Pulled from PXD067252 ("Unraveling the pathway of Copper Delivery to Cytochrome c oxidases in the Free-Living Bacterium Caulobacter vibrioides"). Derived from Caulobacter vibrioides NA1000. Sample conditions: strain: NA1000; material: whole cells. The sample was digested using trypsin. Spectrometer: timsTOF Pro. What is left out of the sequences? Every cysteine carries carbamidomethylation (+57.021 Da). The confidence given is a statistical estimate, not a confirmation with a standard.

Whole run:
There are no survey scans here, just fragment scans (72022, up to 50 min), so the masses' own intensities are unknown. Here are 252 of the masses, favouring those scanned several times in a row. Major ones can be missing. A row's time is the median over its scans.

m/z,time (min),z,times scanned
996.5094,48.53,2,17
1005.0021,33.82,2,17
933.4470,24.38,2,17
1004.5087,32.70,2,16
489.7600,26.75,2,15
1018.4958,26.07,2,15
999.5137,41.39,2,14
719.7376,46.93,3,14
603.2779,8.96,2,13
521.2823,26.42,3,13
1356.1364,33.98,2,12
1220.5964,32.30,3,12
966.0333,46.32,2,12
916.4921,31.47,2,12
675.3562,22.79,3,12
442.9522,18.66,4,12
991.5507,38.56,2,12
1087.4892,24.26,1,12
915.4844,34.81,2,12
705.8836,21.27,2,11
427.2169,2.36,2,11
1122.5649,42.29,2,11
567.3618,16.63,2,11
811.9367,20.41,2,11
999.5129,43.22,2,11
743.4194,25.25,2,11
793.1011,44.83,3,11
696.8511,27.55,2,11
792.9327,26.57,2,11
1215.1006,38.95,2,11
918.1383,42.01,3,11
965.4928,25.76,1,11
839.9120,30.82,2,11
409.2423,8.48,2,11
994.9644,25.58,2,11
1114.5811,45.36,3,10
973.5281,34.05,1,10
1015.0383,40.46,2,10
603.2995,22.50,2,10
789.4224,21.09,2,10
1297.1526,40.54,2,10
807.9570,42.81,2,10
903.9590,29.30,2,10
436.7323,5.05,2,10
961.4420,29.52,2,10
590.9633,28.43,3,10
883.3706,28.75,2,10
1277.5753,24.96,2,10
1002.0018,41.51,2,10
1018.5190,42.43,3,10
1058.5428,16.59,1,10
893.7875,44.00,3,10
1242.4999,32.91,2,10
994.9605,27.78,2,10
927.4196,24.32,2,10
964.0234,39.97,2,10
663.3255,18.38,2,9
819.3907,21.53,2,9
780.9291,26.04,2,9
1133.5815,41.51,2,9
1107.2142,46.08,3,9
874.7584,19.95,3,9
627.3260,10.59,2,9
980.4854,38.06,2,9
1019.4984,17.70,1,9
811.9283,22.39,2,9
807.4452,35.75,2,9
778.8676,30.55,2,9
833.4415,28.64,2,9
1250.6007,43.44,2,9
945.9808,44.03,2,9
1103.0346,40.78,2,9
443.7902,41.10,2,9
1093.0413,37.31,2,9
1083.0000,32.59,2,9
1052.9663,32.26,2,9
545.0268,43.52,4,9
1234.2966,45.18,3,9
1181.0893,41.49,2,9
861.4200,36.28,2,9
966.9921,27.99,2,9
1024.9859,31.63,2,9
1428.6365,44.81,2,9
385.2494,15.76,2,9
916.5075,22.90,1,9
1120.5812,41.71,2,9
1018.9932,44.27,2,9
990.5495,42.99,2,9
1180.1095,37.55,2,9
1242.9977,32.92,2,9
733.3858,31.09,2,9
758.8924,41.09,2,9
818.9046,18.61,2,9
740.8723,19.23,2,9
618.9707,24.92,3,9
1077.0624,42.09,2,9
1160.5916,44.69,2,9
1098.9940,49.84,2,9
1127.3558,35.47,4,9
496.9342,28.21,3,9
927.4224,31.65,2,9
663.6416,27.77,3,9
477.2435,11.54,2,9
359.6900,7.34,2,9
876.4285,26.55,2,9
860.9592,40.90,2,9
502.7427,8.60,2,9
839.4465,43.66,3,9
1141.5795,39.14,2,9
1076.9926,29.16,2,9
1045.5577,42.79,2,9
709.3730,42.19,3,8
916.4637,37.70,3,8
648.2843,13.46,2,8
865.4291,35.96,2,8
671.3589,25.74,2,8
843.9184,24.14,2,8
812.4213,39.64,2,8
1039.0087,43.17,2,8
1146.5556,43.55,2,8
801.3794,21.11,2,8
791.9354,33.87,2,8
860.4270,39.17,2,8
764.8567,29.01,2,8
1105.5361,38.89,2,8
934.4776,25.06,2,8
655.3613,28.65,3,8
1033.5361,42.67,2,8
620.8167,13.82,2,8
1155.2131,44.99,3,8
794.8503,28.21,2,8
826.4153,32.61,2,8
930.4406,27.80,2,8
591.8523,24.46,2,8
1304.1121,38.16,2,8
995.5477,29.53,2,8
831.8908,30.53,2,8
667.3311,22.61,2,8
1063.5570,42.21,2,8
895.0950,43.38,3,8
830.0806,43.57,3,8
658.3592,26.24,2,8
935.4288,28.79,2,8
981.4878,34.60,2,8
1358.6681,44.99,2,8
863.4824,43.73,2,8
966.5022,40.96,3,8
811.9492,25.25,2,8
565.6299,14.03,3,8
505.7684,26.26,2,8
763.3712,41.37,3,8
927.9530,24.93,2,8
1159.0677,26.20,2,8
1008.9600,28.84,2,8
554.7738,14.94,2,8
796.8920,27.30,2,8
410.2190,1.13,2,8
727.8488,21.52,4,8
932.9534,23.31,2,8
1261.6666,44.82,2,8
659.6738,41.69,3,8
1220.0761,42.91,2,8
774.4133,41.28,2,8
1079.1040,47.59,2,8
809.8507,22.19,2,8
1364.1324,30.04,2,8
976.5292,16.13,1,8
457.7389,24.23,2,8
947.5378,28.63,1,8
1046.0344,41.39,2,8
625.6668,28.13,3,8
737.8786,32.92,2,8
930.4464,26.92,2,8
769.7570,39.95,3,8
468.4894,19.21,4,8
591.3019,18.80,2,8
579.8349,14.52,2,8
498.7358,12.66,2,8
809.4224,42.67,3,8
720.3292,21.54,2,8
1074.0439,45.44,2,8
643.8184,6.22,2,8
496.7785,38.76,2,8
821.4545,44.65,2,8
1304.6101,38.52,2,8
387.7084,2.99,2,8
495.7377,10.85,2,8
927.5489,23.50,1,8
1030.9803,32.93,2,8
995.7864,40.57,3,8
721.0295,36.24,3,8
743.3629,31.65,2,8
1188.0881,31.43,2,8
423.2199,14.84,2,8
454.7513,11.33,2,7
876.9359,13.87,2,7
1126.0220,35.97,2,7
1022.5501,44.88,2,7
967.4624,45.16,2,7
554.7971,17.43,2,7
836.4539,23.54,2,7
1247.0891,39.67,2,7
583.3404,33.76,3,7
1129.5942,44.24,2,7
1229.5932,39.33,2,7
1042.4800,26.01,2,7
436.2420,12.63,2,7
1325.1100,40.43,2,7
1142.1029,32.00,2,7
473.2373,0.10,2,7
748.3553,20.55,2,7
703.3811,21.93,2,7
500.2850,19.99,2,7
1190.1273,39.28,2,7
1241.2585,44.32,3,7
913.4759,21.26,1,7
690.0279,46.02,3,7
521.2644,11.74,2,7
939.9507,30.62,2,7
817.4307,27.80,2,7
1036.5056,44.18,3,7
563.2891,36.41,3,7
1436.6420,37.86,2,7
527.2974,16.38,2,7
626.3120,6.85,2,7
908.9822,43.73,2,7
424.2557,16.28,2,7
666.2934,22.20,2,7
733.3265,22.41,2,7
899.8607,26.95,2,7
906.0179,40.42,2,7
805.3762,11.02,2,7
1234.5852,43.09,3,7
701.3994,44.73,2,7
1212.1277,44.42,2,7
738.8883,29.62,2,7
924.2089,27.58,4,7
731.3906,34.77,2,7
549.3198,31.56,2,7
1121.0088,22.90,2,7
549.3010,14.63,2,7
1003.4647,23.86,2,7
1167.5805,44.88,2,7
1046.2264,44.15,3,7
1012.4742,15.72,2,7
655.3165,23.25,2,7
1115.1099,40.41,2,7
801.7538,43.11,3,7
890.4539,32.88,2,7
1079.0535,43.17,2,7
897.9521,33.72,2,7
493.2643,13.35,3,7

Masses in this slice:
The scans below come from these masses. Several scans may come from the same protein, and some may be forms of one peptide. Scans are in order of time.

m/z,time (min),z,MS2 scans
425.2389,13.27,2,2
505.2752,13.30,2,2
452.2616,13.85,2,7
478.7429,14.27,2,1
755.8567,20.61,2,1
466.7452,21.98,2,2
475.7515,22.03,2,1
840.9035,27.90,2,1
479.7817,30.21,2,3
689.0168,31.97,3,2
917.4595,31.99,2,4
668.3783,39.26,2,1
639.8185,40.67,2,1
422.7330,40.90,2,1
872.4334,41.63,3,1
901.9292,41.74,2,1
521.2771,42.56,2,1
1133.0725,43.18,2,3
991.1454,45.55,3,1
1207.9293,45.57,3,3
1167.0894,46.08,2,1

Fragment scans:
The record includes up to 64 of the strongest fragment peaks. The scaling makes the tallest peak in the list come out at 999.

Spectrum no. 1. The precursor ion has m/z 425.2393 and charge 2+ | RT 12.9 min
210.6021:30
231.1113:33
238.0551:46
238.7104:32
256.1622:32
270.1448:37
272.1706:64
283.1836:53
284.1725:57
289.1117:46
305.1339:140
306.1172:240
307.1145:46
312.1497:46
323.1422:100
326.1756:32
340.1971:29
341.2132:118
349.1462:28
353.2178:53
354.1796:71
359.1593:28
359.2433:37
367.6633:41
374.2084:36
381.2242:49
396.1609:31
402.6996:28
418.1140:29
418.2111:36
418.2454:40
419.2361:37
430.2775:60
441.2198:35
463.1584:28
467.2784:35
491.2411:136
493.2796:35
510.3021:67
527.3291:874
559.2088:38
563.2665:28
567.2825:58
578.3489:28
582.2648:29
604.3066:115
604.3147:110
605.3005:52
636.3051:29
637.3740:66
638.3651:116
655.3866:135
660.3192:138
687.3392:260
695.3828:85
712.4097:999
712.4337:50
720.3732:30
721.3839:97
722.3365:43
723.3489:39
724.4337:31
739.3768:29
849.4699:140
Likeliest peptide: HGQPALAR
Chance of being right: 99%
From: Xanthine and CO dehydrogenases maturation factor, XdhC/CoxF family (CCNA_03692, A0A0H3CE19)
Peak labels:
m/z 359.2433: y3 +LAR
m/z 430.2775: y4 +A
m/z 527.3291: y5 +P
m/z 655.3866: y6 +Q
m/z 712.4097: y7 +G
m/z 323.1422: b3 +HGQ
m/z 210.6021: b4++ +P
m/z 491.2411: b5 +A
m/z 604.3147: b6 +L
m/z 510.3021: y5-NH3
m/z 638.3651: y6-NH3
m/z 695.3828: y7-NH3
m/z 305.1339: b3-H2O
m/z 306.1172: b3-NH3
m/z 849.4699: precursor
m/z 353.2178: internal PALA
m/z 354.1796: internal GQPA

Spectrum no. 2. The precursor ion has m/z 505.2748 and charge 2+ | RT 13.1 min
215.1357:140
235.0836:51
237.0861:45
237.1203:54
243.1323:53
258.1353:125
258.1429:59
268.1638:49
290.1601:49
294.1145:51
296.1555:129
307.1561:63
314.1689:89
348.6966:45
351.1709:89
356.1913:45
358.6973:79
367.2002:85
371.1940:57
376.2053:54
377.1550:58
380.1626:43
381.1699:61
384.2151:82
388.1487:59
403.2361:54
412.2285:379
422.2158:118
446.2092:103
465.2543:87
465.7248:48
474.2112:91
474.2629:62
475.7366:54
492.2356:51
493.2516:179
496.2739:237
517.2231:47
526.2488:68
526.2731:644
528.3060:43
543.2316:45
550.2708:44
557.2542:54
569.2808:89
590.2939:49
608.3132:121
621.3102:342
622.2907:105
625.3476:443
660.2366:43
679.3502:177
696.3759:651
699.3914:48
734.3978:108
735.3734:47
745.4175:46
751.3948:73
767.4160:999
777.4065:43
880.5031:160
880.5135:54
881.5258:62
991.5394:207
Likeliest peptide: IEAGHVEVR
Chance of being right: 90%
From: histidine kinase (CA606_04430, A0A290MIM5)
Peak labels:
m/z 403.2361: y3 +EVR
m/z 696.3759: y6 +GHV
m/z 348.6966: y6++
m/z 767.4160: y7 +A
m/z 384.2151: y7++
m/z 243.1323: b2 +IE
m/z 314.1689: b3 +A
m/z 371.1940: b4 +G
m/z 679.3502: y6-NH3
m/z 296.1555: b3-H2O
m/z 215.1357: a2
m/z 496.2739: precursor-H2O++

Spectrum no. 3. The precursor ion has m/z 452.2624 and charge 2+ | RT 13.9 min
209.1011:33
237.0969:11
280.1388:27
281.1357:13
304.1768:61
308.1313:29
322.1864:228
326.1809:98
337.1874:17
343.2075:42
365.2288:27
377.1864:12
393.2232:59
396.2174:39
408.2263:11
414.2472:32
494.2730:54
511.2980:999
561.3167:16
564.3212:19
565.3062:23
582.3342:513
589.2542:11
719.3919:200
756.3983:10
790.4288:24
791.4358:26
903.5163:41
Likeliest peptide: LAHAPAPAR
Chance of being right: 99%
From: Pyruvate kinase (CCNA_02130, A0A0H3C915)
Peak labels:
m/z 343.2075: y3 +PAR
m/z 414.2472: y4 +A
m/z 511.2980: y5 +P
m/z 582.3342: y6 +A
m/z 719.3919: y7 +H
m/z 790.4288: y8 +A
m/z 322.1864: b3 +LAH
m/z 393.2232: b4 +A
m/z 561.3167: b6 +PA
m/z 326.1809: y3-NH3
m/z 494.2730: y5-NH3
m/z 565.3062: y6-NH3
m/z 304.1768: b3-H2O
m/z 365.2288: a4
m/z 903.5163: precursor
m/z 209.1011: internal AH
m/z 280.1388: internal AHA
m/z 337.1874: internal APAP

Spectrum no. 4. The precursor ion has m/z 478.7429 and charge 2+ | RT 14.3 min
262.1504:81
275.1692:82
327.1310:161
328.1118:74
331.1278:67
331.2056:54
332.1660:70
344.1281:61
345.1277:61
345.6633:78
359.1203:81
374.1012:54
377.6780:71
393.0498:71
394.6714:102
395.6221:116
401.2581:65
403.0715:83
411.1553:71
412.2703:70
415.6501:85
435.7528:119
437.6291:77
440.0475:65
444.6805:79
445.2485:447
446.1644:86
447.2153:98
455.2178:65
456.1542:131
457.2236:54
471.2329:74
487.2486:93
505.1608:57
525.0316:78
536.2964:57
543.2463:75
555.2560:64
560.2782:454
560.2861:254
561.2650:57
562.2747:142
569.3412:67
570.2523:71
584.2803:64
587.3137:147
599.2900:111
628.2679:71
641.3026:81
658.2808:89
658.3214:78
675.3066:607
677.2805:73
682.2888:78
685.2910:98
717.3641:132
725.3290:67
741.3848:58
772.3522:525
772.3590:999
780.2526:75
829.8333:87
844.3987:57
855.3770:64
Likeliest peptide: IAPDDQAAR
Chance of being right: 99%
From: Xanthine and CO dehydrogenases maturation factor, XdhC/CoxF family (CCNA_03692, A0A0H3CE19)
Peak labels:
m/z 445.2485: y4
m/z 560.2782: y5 +D
m/z 675.3066: y6 +D
m/z 772.3590: y7 +P
m/z 543.2463: y5-NH3
m/z 658.2808: y6-NH3
m/z 377.6780: y7-H2O++
m/z 328.1118: internal PDD
m/z 359.1203: internal DDQ

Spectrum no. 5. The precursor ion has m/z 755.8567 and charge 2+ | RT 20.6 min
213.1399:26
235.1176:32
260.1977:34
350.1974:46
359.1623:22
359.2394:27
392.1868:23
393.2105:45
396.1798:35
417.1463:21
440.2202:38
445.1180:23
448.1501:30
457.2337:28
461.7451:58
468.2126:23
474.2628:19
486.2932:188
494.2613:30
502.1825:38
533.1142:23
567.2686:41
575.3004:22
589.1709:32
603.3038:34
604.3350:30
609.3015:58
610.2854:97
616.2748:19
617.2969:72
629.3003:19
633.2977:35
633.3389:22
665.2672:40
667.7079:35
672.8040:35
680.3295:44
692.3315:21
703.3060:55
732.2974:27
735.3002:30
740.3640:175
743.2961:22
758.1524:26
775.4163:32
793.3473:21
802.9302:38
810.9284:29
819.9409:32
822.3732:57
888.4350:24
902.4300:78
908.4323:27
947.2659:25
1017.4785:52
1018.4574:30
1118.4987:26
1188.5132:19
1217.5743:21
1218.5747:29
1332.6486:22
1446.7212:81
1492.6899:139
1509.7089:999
Likeliest peptide: TKYTDPDGM[Oxidation]PELK
Chance of being right: 90%
From: Aminotransferase (CCNA_01603, A0A0H3C8I0)
Peak labels:
m/z 260.1977: y2 +LK
m/z 486.2932: y4 +PE
m/z 902.4300: y8
m/z 1118.4987: y10 +TD
m/z 393.2105: b3 +TKY
m/z 494.2613: b4 +T
m/z 1217.5743: y11-CH4SO
m/z 1218.5747: y11-CH4SO 13C

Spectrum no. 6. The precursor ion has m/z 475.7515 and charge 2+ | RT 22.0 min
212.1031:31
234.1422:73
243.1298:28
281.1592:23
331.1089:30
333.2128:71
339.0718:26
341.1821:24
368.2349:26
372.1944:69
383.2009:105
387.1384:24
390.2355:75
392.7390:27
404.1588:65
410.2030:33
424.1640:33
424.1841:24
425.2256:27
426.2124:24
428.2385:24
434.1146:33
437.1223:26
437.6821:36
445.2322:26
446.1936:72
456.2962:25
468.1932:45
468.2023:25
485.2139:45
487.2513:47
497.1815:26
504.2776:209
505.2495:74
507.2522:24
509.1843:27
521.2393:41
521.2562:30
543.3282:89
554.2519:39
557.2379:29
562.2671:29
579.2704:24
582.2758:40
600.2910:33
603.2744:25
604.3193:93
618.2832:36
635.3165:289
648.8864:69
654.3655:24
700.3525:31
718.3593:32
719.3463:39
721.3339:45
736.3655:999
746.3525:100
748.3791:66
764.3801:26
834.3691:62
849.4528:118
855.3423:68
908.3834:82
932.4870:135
Likeliest peptide: TLTMNGVSK
Chance of being right: 99%
From: Aminotransferase (CCNA_01603, A0A0H3C8I0)
Peak labels:
m/z 234.1422: y2 +SK
m/z 333.2128: y3 +V
m/z 390.2355: y4 +G
m/z 504.2776: y5 +N
m/z 635.3165: y6 +M
m/z 736.3655: y7 +T
m/z 849.4528: y8 +L
m/z 425.2256: y8++
m/z 618.2832: b6
m/z 487.2513: y5-NH3
m/z 718.3593: y7-H2O
m/z 719.3463: y7-NH3
m/z 600.2910: b6-H2O
m/z 404.1588: internal TMNG

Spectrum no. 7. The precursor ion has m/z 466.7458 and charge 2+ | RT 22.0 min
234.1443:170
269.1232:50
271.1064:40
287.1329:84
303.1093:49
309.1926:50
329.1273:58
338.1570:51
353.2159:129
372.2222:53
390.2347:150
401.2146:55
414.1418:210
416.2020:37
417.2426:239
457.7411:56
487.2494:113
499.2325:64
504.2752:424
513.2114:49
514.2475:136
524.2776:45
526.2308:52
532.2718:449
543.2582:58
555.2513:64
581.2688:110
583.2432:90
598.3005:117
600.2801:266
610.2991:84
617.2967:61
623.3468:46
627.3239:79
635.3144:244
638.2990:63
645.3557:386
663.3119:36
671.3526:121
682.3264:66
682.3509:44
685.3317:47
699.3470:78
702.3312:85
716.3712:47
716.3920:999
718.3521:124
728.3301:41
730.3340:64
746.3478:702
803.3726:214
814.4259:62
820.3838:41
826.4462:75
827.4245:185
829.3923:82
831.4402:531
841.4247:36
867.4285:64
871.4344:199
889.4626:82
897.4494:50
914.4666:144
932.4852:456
Relative to scan 6, the neutral mass is about 18.01 Da lighter. Shared peaks include scan 6's y2, y4, y5 and y6. Moved by the same mass: that scan's b6 to 600.2801, y7 to 718.3521, y8 to 831.4402.
Likeliest peptide: TLT[Dehydrated]MNGVSK
Chance of being right: 85%
From: Aminotransferase (CCNA_01603, A0A0H3C8I0)
Peak labels:
m/z 234.1443: y2 +SK
m/z 390.2347: y4 +GV
m/z 504.2752: y5 +N
m/z 635.3144: y6 +M
m/z 718.3521: y7 +T[Dehydrated]
m/z 831.4402: y8 +L
m/z 543.2582: b5
m/z 600.2801: b6 +G
m/z 699.3470: b7 +V
m/z 372.2222: y4-H2O
m/z 487.2494: y5-NH3
m/z 526.2308: b5-NH3
m/z 682.3264: b7-NH3
m/z 671.3526: a7
m/z 457.7411: precursor-H2O++
m/z 932.4852: precursor
m/z 303.1093: internal MNG
m/z 329.1273: internal T[Dehydrated]MN

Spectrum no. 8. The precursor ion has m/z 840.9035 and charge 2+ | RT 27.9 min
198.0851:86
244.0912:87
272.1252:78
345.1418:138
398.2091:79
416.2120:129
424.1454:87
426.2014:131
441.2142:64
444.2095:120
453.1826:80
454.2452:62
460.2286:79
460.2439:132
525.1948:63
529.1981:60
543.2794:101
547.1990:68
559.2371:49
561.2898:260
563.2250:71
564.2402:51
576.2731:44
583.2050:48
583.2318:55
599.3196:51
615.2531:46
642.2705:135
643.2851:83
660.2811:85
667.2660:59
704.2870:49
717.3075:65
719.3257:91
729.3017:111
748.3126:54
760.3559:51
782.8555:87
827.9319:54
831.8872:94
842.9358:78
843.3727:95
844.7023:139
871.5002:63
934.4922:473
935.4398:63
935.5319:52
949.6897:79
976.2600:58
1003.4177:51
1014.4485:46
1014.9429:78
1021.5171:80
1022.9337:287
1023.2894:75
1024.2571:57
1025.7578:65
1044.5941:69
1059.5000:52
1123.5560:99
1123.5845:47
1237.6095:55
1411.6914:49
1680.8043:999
Likeliest peptide: VGDATDTSPYITDTPK
Chance of being right: 90%
From: Secreted pectate lyase-family protein (CCNA_02115, A0A0H3C9J7)
Peak labels:
m/z 460.2439: y4
m/z 561.2898: y5 +T
m/z 934.4922: y8 +PYI
m/z 1021.5171: y9 +S
m/z 1237.6095: y11 +DT
m/z 272.1252: b3 +VGD
m/z 444.2095: b5 +AT
m/z 559.2371: b6 +D
m/z 660.2811: b7 +T
m/z 543.2794: y5-H2O
m/z 782.8555: y15-NH3++
m/z 426.2014: b5-H2O
m/z 642.2705: b7-H2O
m/z 729.3017: b8-H2O
m/z 416.2120: a5
m/z 1680.8043: precursor
m/z 244.0912: internal GDA
m/z 345.1418: internal GDAT

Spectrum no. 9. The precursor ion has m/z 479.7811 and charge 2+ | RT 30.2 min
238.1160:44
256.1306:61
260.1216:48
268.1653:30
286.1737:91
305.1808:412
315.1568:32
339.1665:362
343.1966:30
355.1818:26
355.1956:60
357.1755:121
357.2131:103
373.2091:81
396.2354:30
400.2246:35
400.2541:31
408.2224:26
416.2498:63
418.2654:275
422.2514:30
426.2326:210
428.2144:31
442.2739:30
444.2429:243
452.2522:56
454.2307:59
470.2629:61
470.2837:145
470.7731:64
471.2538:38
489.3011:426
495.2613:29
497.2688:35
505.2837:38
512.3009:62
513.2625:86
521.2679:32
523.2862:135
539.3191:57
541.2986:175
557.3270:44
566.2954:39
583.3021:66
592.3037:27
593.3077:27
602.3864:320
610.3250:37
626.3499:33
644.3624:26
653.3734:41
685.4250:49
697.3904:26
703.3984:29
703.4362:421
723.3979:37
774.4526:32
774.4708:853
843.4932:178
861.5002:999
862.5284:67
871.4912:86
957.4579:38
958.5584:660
Likeliest peptide: PSATIAISAK
Chance of being right: 99%
From: Aminotransferase (CCNA_01603, A0A0H3C8I0)
Peak labels:
m/z 305.1808: y3 +SAK
m/z 418.2654: y4 +I
m/z 489.3011: y5 +A
m/z 602.3864: y6 +I
m/z 703.4362: y7 +T
m/z 774.4708: y8 +A
m/z 861.5002: y9 +S
m/z 256.1306: b3 +PSA
m/z 357.1755: b4 +T
m/z 470.2629: b5 +I
m/z 541.2986: b6 +A
m/z 400.2541: y4-H2O
m/z 685.4250: y7-H2O
m/z 843.4932: y9-H2O
m/z 422.2514: y9-H2O++
m/z 238.1160: b3-H2O
m/z 339.1665: b4-H2O
m/z 452.2522: b5-H2O
m/z 523.2862: b6-H2O
m/z 723.3979: b8-H2O
m/z 470.7731: precursor-H2O++
m/z 958.5584: precursor
m/z 260.1216: internal SAT
m/z 268.1653: internal ATI-H2O
m/z 286.1737: internal ATI
m/z 343.1966: internal AISA
m/z 357.2131: internal ATIA
m/z 373.2091: internal SATI

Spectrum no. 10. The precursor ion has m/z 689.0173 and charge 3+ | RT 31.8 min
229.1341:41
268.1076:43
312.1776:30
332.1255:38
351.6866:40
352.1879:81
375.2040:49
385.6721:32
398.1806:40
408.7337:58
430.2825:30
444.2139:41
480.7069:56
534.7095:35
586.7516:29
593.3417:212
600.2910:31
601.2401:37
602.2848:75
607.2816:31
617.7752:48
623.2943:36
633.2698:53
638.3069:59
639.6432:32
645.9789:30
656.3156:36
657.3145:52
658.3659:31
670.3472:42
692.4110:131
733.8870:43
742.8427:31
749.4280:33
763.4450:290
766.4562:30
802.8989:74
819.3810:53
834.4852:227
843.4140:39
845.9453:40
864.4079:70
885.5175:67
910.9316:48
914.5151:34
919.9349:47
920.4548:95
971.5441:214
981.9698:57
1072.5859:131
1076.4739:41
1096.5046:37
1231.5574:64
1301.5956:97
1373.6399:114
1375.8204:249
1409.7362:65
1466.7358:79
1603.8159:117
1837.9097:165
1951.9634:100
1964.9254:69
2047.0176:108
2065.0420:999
Likeliest peptide: LNFSHGAHETHAAVYAAIR
Chance of being right: 99%
From: Pyruvate kinase (CCNA_02130, A0A0H3C915)
Peak labels:
m/z 430.2825: y4
m/z 593.3417: y5 +Y
m/z 692.4110: y6 +V
m/z 763.4450: y7 +A
m/z 834.4852: y8 +A
m/z 971.5441: y9 +H
m/z 1072.5859: y10 +T
m/z 1409.7362: y13 +AHE
m/z 1466.7358: y14 +G
m/z 733.8870: y14++
m/z 1603.8159: y15 +H
m/z 1837.9097: y17 +FS
m/z 1951.9634: y18 +N
m/z 375.2040: b3 +LNF
m/z 656.3156: b6 +SHG
m/z 864.4079: b8 +AH
m/z 1231.5574: b11 +ETH
m/z 1373.6399: b13 +AA
m/z 910.9316: y17-NH3++
m/z 638.3069: b6-H2O
m/z 1076.4739: b10-H2O
m/z 607.2816: b11-H2O++
m/z 2065.0420: precursor

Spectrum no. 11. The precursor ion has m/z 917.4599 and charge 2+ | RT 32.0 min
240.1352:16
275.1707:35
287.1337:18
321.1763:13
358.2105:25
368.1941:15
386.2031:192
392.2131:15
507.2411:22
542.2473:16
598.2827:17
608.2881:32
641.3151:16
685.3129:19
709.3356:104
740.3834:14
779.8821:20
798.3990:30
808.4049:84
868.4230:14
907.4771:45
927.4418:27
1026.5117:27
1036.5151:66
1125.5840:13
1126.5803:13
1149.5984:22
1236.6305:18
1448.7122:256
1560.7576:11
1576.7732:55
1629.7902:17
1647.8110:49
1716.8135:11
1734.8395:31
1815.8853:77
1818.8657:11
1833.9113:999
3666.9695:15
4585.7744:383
Likeliest peptide: VSAQPDSLEVVTTDASSK
Chance of being right: 99%
From: Pyruvate kinase (CCNA_02130, A0A0H3C915)
Peak labels:
m/z 321.1763: y3 +SSK
m/z 392.2131: y4 +A
m/z 507.2411: y5 +D
m/z 608.2881: y6 +T
m/z 709.3356: y7 +T
m/z 808.4049: y8 +V
m/z 907.4771: y9 +V
m/z 1036.5151: y10 +E
m/z 1149.5984: y11 +L
m/z 1236.6305: y12 +S
m/z 1448.7122: y14 +PD
m/z 1576.7732: y15 +Q
m/z 1647.8110: y16 +A
m/z 1734.8395: y17 +S
m/z 386.2031: b4
m/z 598.2827: b6 +PD
m/z 685.3129: b7 +S
m/z 798.3990: b8 +L
m/z 927.4418: b9 +E
m/z 1026.5117: b10 +V
m/z 1125.5840: b11 +V
m/z 779.8821: y15-H2O++
m/z 1629.7902: y16-H2O
m/z 1716.8135: y17-H2O
m/z 240.1352: b3-H2O
m/z 368.1941: b4-H2O
m/z 358.2105: a4
m/z 1833.9113: precursor
m/z 287.1337: internal SAQ
m/z 542.2473: internal PDSLE
m/z 641.3151: internal PDSLEV
m/z 1126.5803: b11 13C

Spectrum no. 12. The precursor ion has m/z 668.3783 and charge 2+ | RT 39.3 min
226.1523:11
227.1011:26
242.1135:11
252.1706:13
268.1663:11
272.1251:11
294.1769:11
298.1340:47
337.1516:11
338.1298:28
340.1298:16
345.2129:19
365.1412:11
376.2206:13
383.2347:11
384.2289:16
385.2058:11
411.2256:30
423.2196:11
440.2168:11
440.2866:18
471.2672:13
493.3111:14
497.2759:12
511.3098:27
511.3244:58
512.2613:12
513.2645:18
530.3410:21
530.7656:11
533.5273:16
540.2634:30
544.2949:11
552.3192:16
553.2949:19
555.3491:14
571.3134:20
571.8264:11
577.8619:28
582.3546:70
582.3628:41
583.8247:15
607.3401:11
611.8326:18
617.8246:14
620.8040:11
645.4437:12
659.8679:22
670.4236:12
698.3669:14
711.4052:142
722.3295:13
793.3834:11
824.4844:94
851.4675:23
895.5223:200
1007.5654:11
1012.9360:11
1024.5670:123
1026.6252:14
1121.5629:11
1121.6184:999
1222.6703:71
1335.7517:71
Likeliest peptide: ITPEALEAAIT[Dehydrated]PK
Chance of being right: 60%
From: Aminotransferase (CCNA_01603, A0A0H3C8I0), if the peptide is right
Peak labels:
m/z 440.2866: y4
m/z 511.3244: y5 +A
m/z 582.3628: y6 +A
m/z 711.4052: y7 +E
m/z 824.4844: y8 +L
m/z 895.5223: y9 +A
m/z 1024.5670: y10 +E
m/z 1121.6184: y11 +P
m/z 1222.6703: y12 +T
m/z 611.8326: y12++
m/z 493.3111: y5-H2O
m/z 294.1769: b3-H2O
m/z 423.2196: b4-H2O
m/z 607.3401: b6-H2O
m/z 659.8679: precursor-NH3++
m/z 1335.7517: precursor
m/z 227.1011: internal PE
m/z 268.1663: internal AIT[Dehydrated]
m/z 272.1251: internal EAA
m/z 385.2058: internal ALEA
m/z 411.2256: internal PEAL
m/z 540.2634: internal PEALE

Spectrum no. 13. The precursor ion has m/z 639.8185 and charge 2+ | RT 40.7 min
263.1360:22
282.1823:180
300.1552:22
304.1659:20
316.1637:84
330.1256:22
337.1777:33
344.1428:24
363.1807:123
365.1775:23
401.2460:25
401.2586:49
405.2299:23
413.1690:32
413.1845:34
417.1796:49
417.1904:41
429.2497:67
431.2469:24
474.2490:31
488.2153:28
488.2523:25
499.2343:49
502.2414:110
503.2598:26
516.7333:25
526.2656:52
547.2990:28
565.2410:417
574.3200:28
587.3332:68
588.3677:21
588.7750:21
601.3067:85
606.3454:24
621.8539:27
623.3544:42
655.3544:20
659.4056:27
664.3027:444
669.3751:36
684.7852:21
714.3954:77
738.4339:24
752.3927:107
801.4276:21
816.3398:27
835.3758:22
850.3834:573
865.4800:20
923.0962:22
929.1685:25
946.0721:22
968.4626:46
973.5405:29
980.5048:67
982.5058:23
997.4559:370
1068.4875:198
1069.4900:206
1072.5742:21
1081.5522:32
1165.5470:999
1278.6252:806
Likeliest peptide: LPAFWVSDGMR
Chance of being right: 99%
From: Xanthine and CO dehydrogenases maturation factor, XdhC/CoxF family (CCNA_03692, A0A0H3CE19)
Peak labels:
m/z 363.1807: y3 +GMR
m/z 565.2410: y5 +SD
m/z 664.3027: y6 +V
m/z 850.3834: y7 +W
m/z 997.4559: y8 +F
m/z 499.2343: y8++
m/z 1068.4875: y9 +A
m/z 1165.5470: y10 +P
m/z 282.1823: b3 +LPA
m/z 429.2497: b4 +F
m/z 714.3954: b6 +WV
m/z 801.4276: b7 +S
m/z 417.1796: y7-NH3++
m/z 1278.6252: precursor
m/z 316.1637: internal PAF
m/z 488.2153: internal WVSD
m/z 502.2414: internal PAFW
m/z 1069.4900: y9 13C
Apparently also in the isolation window: LALDLEIATYR/2 at m/z 639.36, with y5 623.3544, y6 752.3927, y7 865.4800, y8 980.5048

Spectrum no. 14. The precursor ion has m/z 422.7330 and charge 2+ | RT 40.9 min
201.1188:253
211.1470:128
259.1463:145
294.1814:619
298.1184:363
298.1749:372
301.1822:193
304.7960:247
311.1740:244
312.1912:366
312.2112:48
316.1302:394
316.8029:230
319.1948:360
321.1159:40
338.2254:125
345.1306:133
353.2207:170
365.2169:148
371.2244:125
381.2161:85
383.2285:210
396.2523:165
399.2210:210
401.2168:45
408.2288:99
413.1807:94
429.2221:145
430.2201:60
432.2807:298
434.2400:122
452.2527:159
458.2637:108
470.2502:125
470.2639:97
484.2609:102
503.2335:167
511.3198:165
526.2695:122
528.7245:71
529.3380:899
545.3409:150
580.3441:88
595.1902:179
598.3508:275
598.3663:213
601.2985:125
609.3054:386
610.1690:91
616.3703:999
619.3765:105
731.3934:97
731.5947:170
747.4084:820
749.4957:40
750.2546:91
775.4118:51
Likeliest peptide: PMSPLTAK
Chance of being right: 98%
From: Pyruvate kinase (CCNA_02130, A0A0H3C915)
Peak labels:
m/z 319.1948: y3 +TAK
m/z 432.2807: y4 +L
m/z 529.3380: y5 +P
m/z 616.3703: y6 +S
m/z 747.4084: y7 +M
m/z 316.1302: b3 +PMS
m/z 413.1807: b4 +P
m/z 526.2695: b5 +L
m/z 301.1822: y3-H2O
m/z 511.3198: y5-H2O
m/z 598.3508: y6-H2O
m/z 298.1184: b3-H2O
m/z 609.3054: b6-H2O
m/z 294.1814: internal PLT-H2O
m/z 298.1749: internal SPL
m/z 312.1912: internal PLT
m/z 383.2285: internal PLTA
m/z 399.2210: internal SPLT

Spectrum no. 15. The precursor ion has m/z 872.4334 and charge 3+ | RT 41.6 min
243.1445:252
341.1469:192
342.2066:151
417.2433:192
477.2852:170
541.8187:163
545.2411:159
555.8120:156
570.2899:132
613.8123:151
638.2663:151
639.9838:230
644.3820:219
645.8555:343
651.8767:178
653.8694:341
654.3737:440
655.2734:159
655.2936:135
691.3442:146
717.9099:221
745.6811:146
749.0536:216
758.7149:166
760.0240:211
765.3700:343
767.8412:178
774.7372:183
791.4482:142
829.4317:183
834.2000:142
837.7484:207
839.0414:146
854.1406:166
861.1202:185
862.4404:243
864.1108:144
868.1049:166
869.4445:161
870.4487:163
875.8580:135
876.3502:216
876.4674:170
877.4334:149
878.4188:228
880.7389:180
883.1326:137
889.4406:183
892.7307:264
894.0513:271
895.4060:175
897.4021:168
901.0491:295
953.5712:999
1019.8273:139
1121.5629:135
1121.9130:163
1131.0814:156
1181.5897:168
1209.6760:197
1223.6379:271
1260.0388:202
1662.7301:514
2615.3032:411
Likeliest peptide: VLDWDHNWDQPQQPLTVLADPK
Chance of being right: 60%
From: Glucosylceramidase (CCNA_01833, A0A0H3C8X1), if the peptide is right
Peak labels:
m/z 953.5712: y9
m/z 477.2852: y9++
m/z 1209.6760: y11 +QQ
m/z 653.8694: y12++ +P
m/z 717.9099: y13++ +Q
m/z 655.2734: b10++
m/z 767.8412: b12++ +PQ
m/z 1662.7301: b13 +Q
m/z 341.1469: internal DQP
m/z 654.3737: y12++ 13C

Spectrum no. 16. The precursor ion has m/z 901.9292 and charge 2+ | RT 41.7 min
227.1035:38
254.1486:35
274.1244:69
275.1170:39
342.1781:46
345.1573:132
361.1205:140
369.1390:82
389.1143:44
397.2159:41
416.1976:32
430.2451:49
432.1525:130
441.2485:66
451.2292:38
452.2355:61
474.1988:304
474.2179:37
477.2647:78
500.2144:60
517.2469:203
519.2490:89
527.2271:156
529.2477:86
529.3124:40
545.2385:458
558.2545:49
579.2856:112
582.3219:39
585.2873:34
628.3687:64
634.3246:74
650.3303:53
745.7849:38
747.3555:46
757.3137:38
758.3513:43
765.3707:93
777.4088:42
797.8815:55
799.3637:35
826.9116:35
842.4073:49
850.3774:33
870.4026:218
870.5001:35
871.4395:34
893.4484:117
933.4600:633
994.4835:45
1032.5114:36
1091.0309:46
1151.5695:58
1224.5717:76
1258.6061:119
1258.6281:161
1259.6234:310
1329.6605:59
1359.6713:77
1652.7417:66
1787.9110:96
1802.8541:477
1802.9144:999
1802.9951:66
Likeliest peptide: LCAEAPEVPWAGAFER
Chance of being right: 99%
From: Xanthine and CO dehydrogenases maturation factor, XdhC/CoxF family (CCNA_03692, A0A0H3CE19)
Peak labels:
m/z 451.2292: y3 +FER
m/z 579.2856: y5 +GA
m/z 650.3303: y6 +A
m/z 933.4600: y8 +PW
m/z 1032.5114: y9 +V
m/z 1258.6281: y11 +PE
m/z 1329.6605: y12 +A
m/z 765.3707: y14++ +AE
m/z 274.1244: b2 +LC
m/z 345.1573: b3 +A
m/z 474.1988: b4 +E
m/z 545.2385: b5 +A
m/z 870.4026: b8 +PEV
m/z 1224.5717: b11 +PWA
m/z 527.2271: b5-H2O
m/z 517.2469: a5
m/z 842.4073: a8
m/z 1802.8541: precursor
m/z 361.1205: internal CAE
m/z 432.1525: internal CAEA

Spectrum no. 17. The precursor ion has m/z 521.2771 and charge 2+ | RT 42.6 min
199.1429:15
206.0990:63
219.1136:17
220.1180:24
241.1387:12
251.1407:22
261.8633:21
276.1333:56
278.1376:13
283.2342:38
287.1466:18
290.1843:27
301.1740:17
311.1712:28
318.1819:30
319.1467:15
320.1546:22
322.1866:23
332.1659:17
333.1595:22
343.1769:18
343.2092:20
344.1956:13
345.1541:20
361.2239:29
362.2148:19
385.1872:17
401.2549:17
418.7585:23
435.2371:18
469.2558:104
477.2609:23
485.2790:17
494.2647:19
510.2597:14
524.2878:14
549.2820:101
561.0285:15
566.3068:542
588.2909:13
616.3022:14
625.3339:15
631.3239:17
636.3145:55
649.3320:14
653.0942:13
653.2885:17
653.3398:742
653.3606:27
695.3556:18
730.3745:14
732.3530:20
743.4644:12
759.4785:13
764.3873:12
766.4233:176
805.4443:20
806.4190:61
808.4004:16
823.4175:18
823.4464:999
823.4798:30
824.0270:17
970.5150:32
Likeliest peptide: AFGLSPFFR
Chance of being right: 99%
From: Aminotransferase (CCNA_01603, A0A0H3C8I0)
Peak labels:
m/z 322.1866: y2 +FR
m/z 469.2558: y3 +F
m/z 566.3068: y4 +P
m/z 653.3398: y5 +S
m/z 766.4233: y6 +L
m/z 823.4464: y7 +G
m/z 970.5150: y8 +F
m/z 219.1136: b2 +AF
m/z 276.1333: b3 +G
m/z 549.2820: y4-NH3
m/z 636.3145: y5-NH3
m/z 806.4190: y7-NH3
m/z 318.1819: internal FGL

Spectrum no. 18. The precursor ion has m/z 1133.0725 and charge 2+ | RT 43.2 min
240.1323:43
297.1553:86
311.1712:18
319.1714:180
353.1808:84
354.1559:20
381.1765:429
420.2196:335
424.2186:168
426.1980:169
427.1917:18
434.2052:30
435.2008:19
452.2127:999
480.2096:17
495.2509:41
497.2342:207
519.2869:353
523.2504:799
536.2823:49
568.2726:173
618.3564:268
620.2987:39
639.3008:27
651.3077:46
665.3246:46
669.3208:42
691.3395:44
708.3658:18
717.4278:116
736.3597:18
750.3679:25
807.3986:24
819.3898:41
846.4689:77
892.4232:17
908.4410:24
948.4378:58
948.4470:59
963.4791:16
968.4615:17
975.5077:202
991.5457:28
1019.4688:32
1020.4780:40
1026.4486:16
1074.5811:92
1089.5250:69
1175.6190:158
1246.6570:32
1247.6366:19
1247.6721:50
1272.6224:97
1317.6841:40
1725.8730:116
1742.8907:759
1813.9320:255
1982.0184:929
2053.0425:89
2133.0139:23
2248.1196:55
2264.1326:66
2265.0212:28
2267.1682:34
Likeliest peptide: none found

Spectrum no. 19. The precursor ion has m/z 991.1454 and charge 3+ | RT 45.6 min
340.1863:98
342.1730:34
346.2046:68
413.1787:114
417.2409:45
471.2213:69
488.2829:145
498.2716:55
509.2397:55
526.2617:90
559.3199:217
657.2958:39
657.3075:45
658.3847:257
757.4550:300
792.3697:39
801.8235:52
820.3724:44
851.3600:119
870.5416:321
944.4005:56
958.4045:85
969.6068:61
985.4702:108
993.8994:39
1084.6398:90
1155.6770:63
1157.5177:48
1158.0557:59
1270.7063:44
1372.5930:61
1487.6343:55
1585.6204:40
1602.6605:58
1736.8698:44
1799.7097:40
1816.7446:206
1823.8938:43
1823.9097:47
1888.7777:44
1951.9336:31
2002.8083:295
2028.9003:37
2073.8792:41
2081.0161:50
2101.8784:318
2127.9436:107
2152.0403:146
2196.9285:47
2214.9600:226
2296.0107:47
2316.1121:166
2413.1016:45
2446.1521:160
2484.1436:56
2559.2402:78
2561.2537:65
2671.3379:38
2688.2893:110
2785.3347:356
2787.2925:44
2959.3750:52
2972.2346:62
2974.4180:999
Likeliest peptide: WPELMYAEQSHDDVDADVLVVAAAGAAK
Chance of being right: 99%
From: Pyruvate kinase (CCNA_02130, A0A0H3C915)
Peak labels:
m/z 346.2046: y4
m/z 417.2409: y5 +A
m/z 488.2829: y6 +A
m/z 559.3199: y7 +A
m/z 658.3847: y8 +V
m/z 757.4550: y9 +V
m/z 870.5416: y10 +L
m/z 969.6068: y11 +V
m/z 1084.6398: y12 +D
m/z 1155.6770: y13 +A
m/z 1270.7063: y14 +D
m/z 1736.8698: y18
m/z 1823.9097: y19 +S
m/z 1951.9336: y20 +Q
m/z 2081.0161: y21 +E
m/z 2152.0403: y22 +A
m/z 1158.0557: y23++ +Y
m/z 2446.1521: y24 +M
m/z 2559.2402: y25 +L
m/z 2688.2893: y26 +E
m/z 2785.3347: y27 +P
m/z 413.1787: b3 +WPE
m/z 526.2617: b4 +L
m/z 657.3075: b5 +M
m/z 820.3724: b6 +Y
m/z 1372.5930: b11
m/z 1487.6343: b12 +D
m/z 1602.6605: b13 +D
m/z 801.8235: b13++
m/z 851.3600: b14++ +V
m/z 1816.7446: b15 +D
m/z 944.4005: b16++ +A
m/z 2002.8083: b17 +D
m/z 2101.8784: b18 +V
m/z 2214.9600: b19 +L
m/z 1157.5177: b20++ +V
m/z 2413.1016: b21 +V
m/z 2484.1436: b22 +A
m/z 1585.6204: b13-NH3
m/z 1799.7097: b15-NH3
m/z 2196.9285: b19-H2O
m/z 2296.0107: b20-H2O
m/z 498.2716: a4
m/z 792.3697: a6
m/z 2073.8792: a18
m/z 985.4702: precursor-NH3+++
m/z 340.1863: internal PEL

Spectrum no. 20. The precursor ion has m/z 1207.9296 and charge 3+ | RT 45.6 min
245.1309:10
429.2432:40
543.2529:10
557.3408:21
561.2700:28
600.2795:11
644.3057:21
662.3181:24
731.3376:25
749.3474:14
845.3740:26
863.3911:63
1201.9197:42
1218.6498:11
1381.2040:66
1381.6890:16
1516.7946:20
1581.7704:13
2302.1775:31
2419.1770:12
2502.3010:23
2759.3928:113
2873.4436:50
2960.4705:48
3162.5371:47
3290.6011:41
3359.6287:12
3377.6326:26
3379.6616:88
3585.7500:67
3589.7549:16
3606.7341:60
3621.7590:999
Likeliest peptide: MISQTTSNPCSISQWAALEALNGTQDFIKPNAK
Chance of being right: 90%
From: Aminotransferase (CCNA_01603, A0A0H3C8I0)
Peak labels:
m/z 429.2432: y4
m/z 557.3408: y5 +K
m/z 1218.6498: y11
m/z 1516.7946: y14 +ALN
m/z 2302.1775: y21
m/z 2502.3010: y23 +SI
m/z 2759.3928: y25 +PC
m/z 2873.4436: y26 +N
m/z 2960.4705: y27 +S
m/z 3162.5371: y29 +TT
m/z 1581.7704: y29++
m/z 3377.6326: y31 +SQ
m/z 245.1309: b2 +MI
m/z 561.2700: b5 +SQT
m/z 662.3181: b6 +T
m/z 749.3474: b7 +S
m/z 863.3911: b8 +N
m/z 3290.6011: b30
m/z 3359.6287: y31-H2O
m/z 543.2529: b5-H2O
m/z 644.3057: b6-H2O
m/z 731.3376: b7-H2O
m/z 845.3740: b8-H2O
m/z 1201.9197: precursor-H2O+++
m/z 3621.7590: precursor

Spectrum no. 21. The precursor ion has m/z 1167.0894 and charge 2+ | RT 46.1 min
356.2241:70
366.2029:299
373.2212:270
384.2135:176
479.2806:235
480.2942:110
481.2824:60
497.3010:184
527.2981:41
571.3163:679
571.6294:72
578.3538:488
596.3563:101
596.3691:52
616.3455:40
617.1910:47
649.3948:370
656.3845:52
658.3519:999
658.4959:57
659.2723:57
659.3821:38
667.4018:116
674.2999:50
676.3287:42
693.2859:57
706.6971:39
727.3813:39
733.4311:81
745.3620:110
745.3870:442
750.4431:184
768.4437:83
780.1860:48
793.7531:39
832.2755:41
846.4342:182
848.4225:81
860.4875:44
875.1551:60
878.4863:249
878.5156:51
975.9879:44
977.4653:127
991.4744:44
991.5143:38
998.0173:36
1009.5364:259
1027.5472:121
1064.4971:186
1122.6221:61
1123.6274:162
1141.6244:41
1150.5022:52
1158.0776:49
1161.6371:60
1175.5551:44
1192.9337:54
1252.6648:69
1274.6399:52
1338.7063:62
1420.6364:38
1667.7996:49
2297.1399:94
Likeliest peptide: GIPVIVATQ[Deamidated]M[Oxidation]LESMTSSPTPTR
Chance of being right: 90%
From: Pyruvate kinase (CCNA_02130, A0A0H3C915)
Peak labels:
m/z 373.2212: y3 +PTR
m/z 571.3163: y5 +PT
m/z 658.3519: y6 +S
m/z 745.3870: y7 +S
m/z 846.4342: y8 +T
m/z 977.4653: y9 +M
m/z 1064.4971: y10 +S
m/z 1027.5472: b10
m/z 727.3813: y7-H2O
m/z 1175.5551: y11-H2O
m/z 1009.5364: b10-H2O
m/z 1122.6221: b11-H2O
m/z 1123.6274: b11-NH3
m/z 1252.6648: b12-NH3
m/z 1338.7063: b13-H2O
m/z 1158.0776: precursor-H2O++

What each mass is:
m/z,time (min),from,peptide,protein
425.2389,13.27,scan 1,HGQPALAR,"Xanthine and CO dehydrogenases maturation factor, XdhC/CoxF family (A0A0H3CE19)"
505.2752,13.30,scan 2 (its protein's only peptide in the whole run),IEAGHVEVR,histidine kinase (A0A290MIM5) (rests on one peptide)
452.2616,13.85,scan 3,LAHAPAPAR,Pyruvate kinase (A0A0H3C915)
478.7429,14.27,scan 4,IAPDDQAAR,"Xanthine and CO dehydrogenases maturation factor, XdhC/CoxF family (A0A0H3CE19)"
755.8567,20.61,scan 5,TKYTDPDGM[Oxidation]PELK,Aminotransferase (A0A0H3C8I0)
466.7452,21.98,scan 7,TLT[Dehydrated]MNGVSK,Aminotransferase (A0A0H3C8I0)
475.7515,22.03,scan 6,TLTMNGVSK,Aminotransferase (A0A0H3C8I0)
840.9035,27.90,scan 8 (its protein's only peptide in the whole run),VGDATDTSPYITDTPK,Secreted pectate lyase-family protein (A0A0H3C9J7) (rests on one peptide)
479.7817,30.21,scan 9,PSATIAISAK,Aminotransferase (A0A0H3C8I0)
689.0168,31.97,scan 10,LNFSHGAHETHAAVYAAIR,Pyruvate kinase (A0A0H3C915)
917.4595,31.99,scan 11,VSAQPDSLEVVTTDASSK,Pyruvate kinase (A0A0H3C915)
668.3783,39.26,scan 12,ITPEALEAAIT[Dehydrated]PK (uncertain),"Aminotransferase (A0A0H3C8I0), if the peptide is right"
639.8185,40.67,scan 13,LPAFWVSDGMR,"Xanthine and CO dehydrogenases maturation factor, XdhC/CoxF family (A0A0H3CE19)"
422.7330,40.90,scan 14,PMSPLTAK,Pyruvate kinase (A0A0H3C915)
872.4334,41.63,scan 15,VLDWDHNWDQPQQPLTVLADPK (uncertain),"Glucosylceramidase (A0A0H3C8X1), if the peptide is right"
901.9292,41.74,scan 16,LCAEAPEVPWAGAFER,"Xanthine and CO dehydrogenases maturation factor, XdhC/CoxF family (A0A0H3CE19)"
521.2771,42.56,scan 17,AFGLSPFFR,Aminotransferase (A0A0H3C8I0)
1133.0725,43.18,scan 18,unlabelled,-
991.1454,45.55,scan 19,WPELMYAEQSHDDVDADVLVVAAAGAAK,Pyruvate kinase (A0A0H3C915)
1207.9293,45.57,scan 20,MISQTTSNPCSISQWAALEALNGTQDFIKPNAK,Aminotransferase (A0A0H3C8I0)
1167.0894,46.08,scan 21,GIPVIVATQ[Deamidated]M[Oxidation]LESMTSSPTPTR,Pyruvate kinase (A0A0H3C915)

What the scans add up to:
- Scans 1, 4, 13 and 16: 4 peptides of Xanthine and CO dehydrogenases maturation factor, XdhC/CoxF family (CCNA_03692, A0A0H3CE19). These scans cover residues 150-158, 168-178, 180-195 and 348-355 of its 360 residues.
- Scans 3, 10, 11, 14, 19 and 21: 6 peptides of Pyruvate kinase (CCNA_02130, A0A0H3C915). These scans cover residues 36-54, 167-174, 268-289, 338-365, 417-434 and 466-474 of its 476 residues.
- Scans 5, 6, 7, 9, 17 and 20: 5 peptides of Aminotransferase (CCNA_01603, A0A0H3C8I0). These scans cover residues 13-22, 62-74, 231-239, 264-296 and 367-375 of its 400 residues. Scan 12 may belong here too.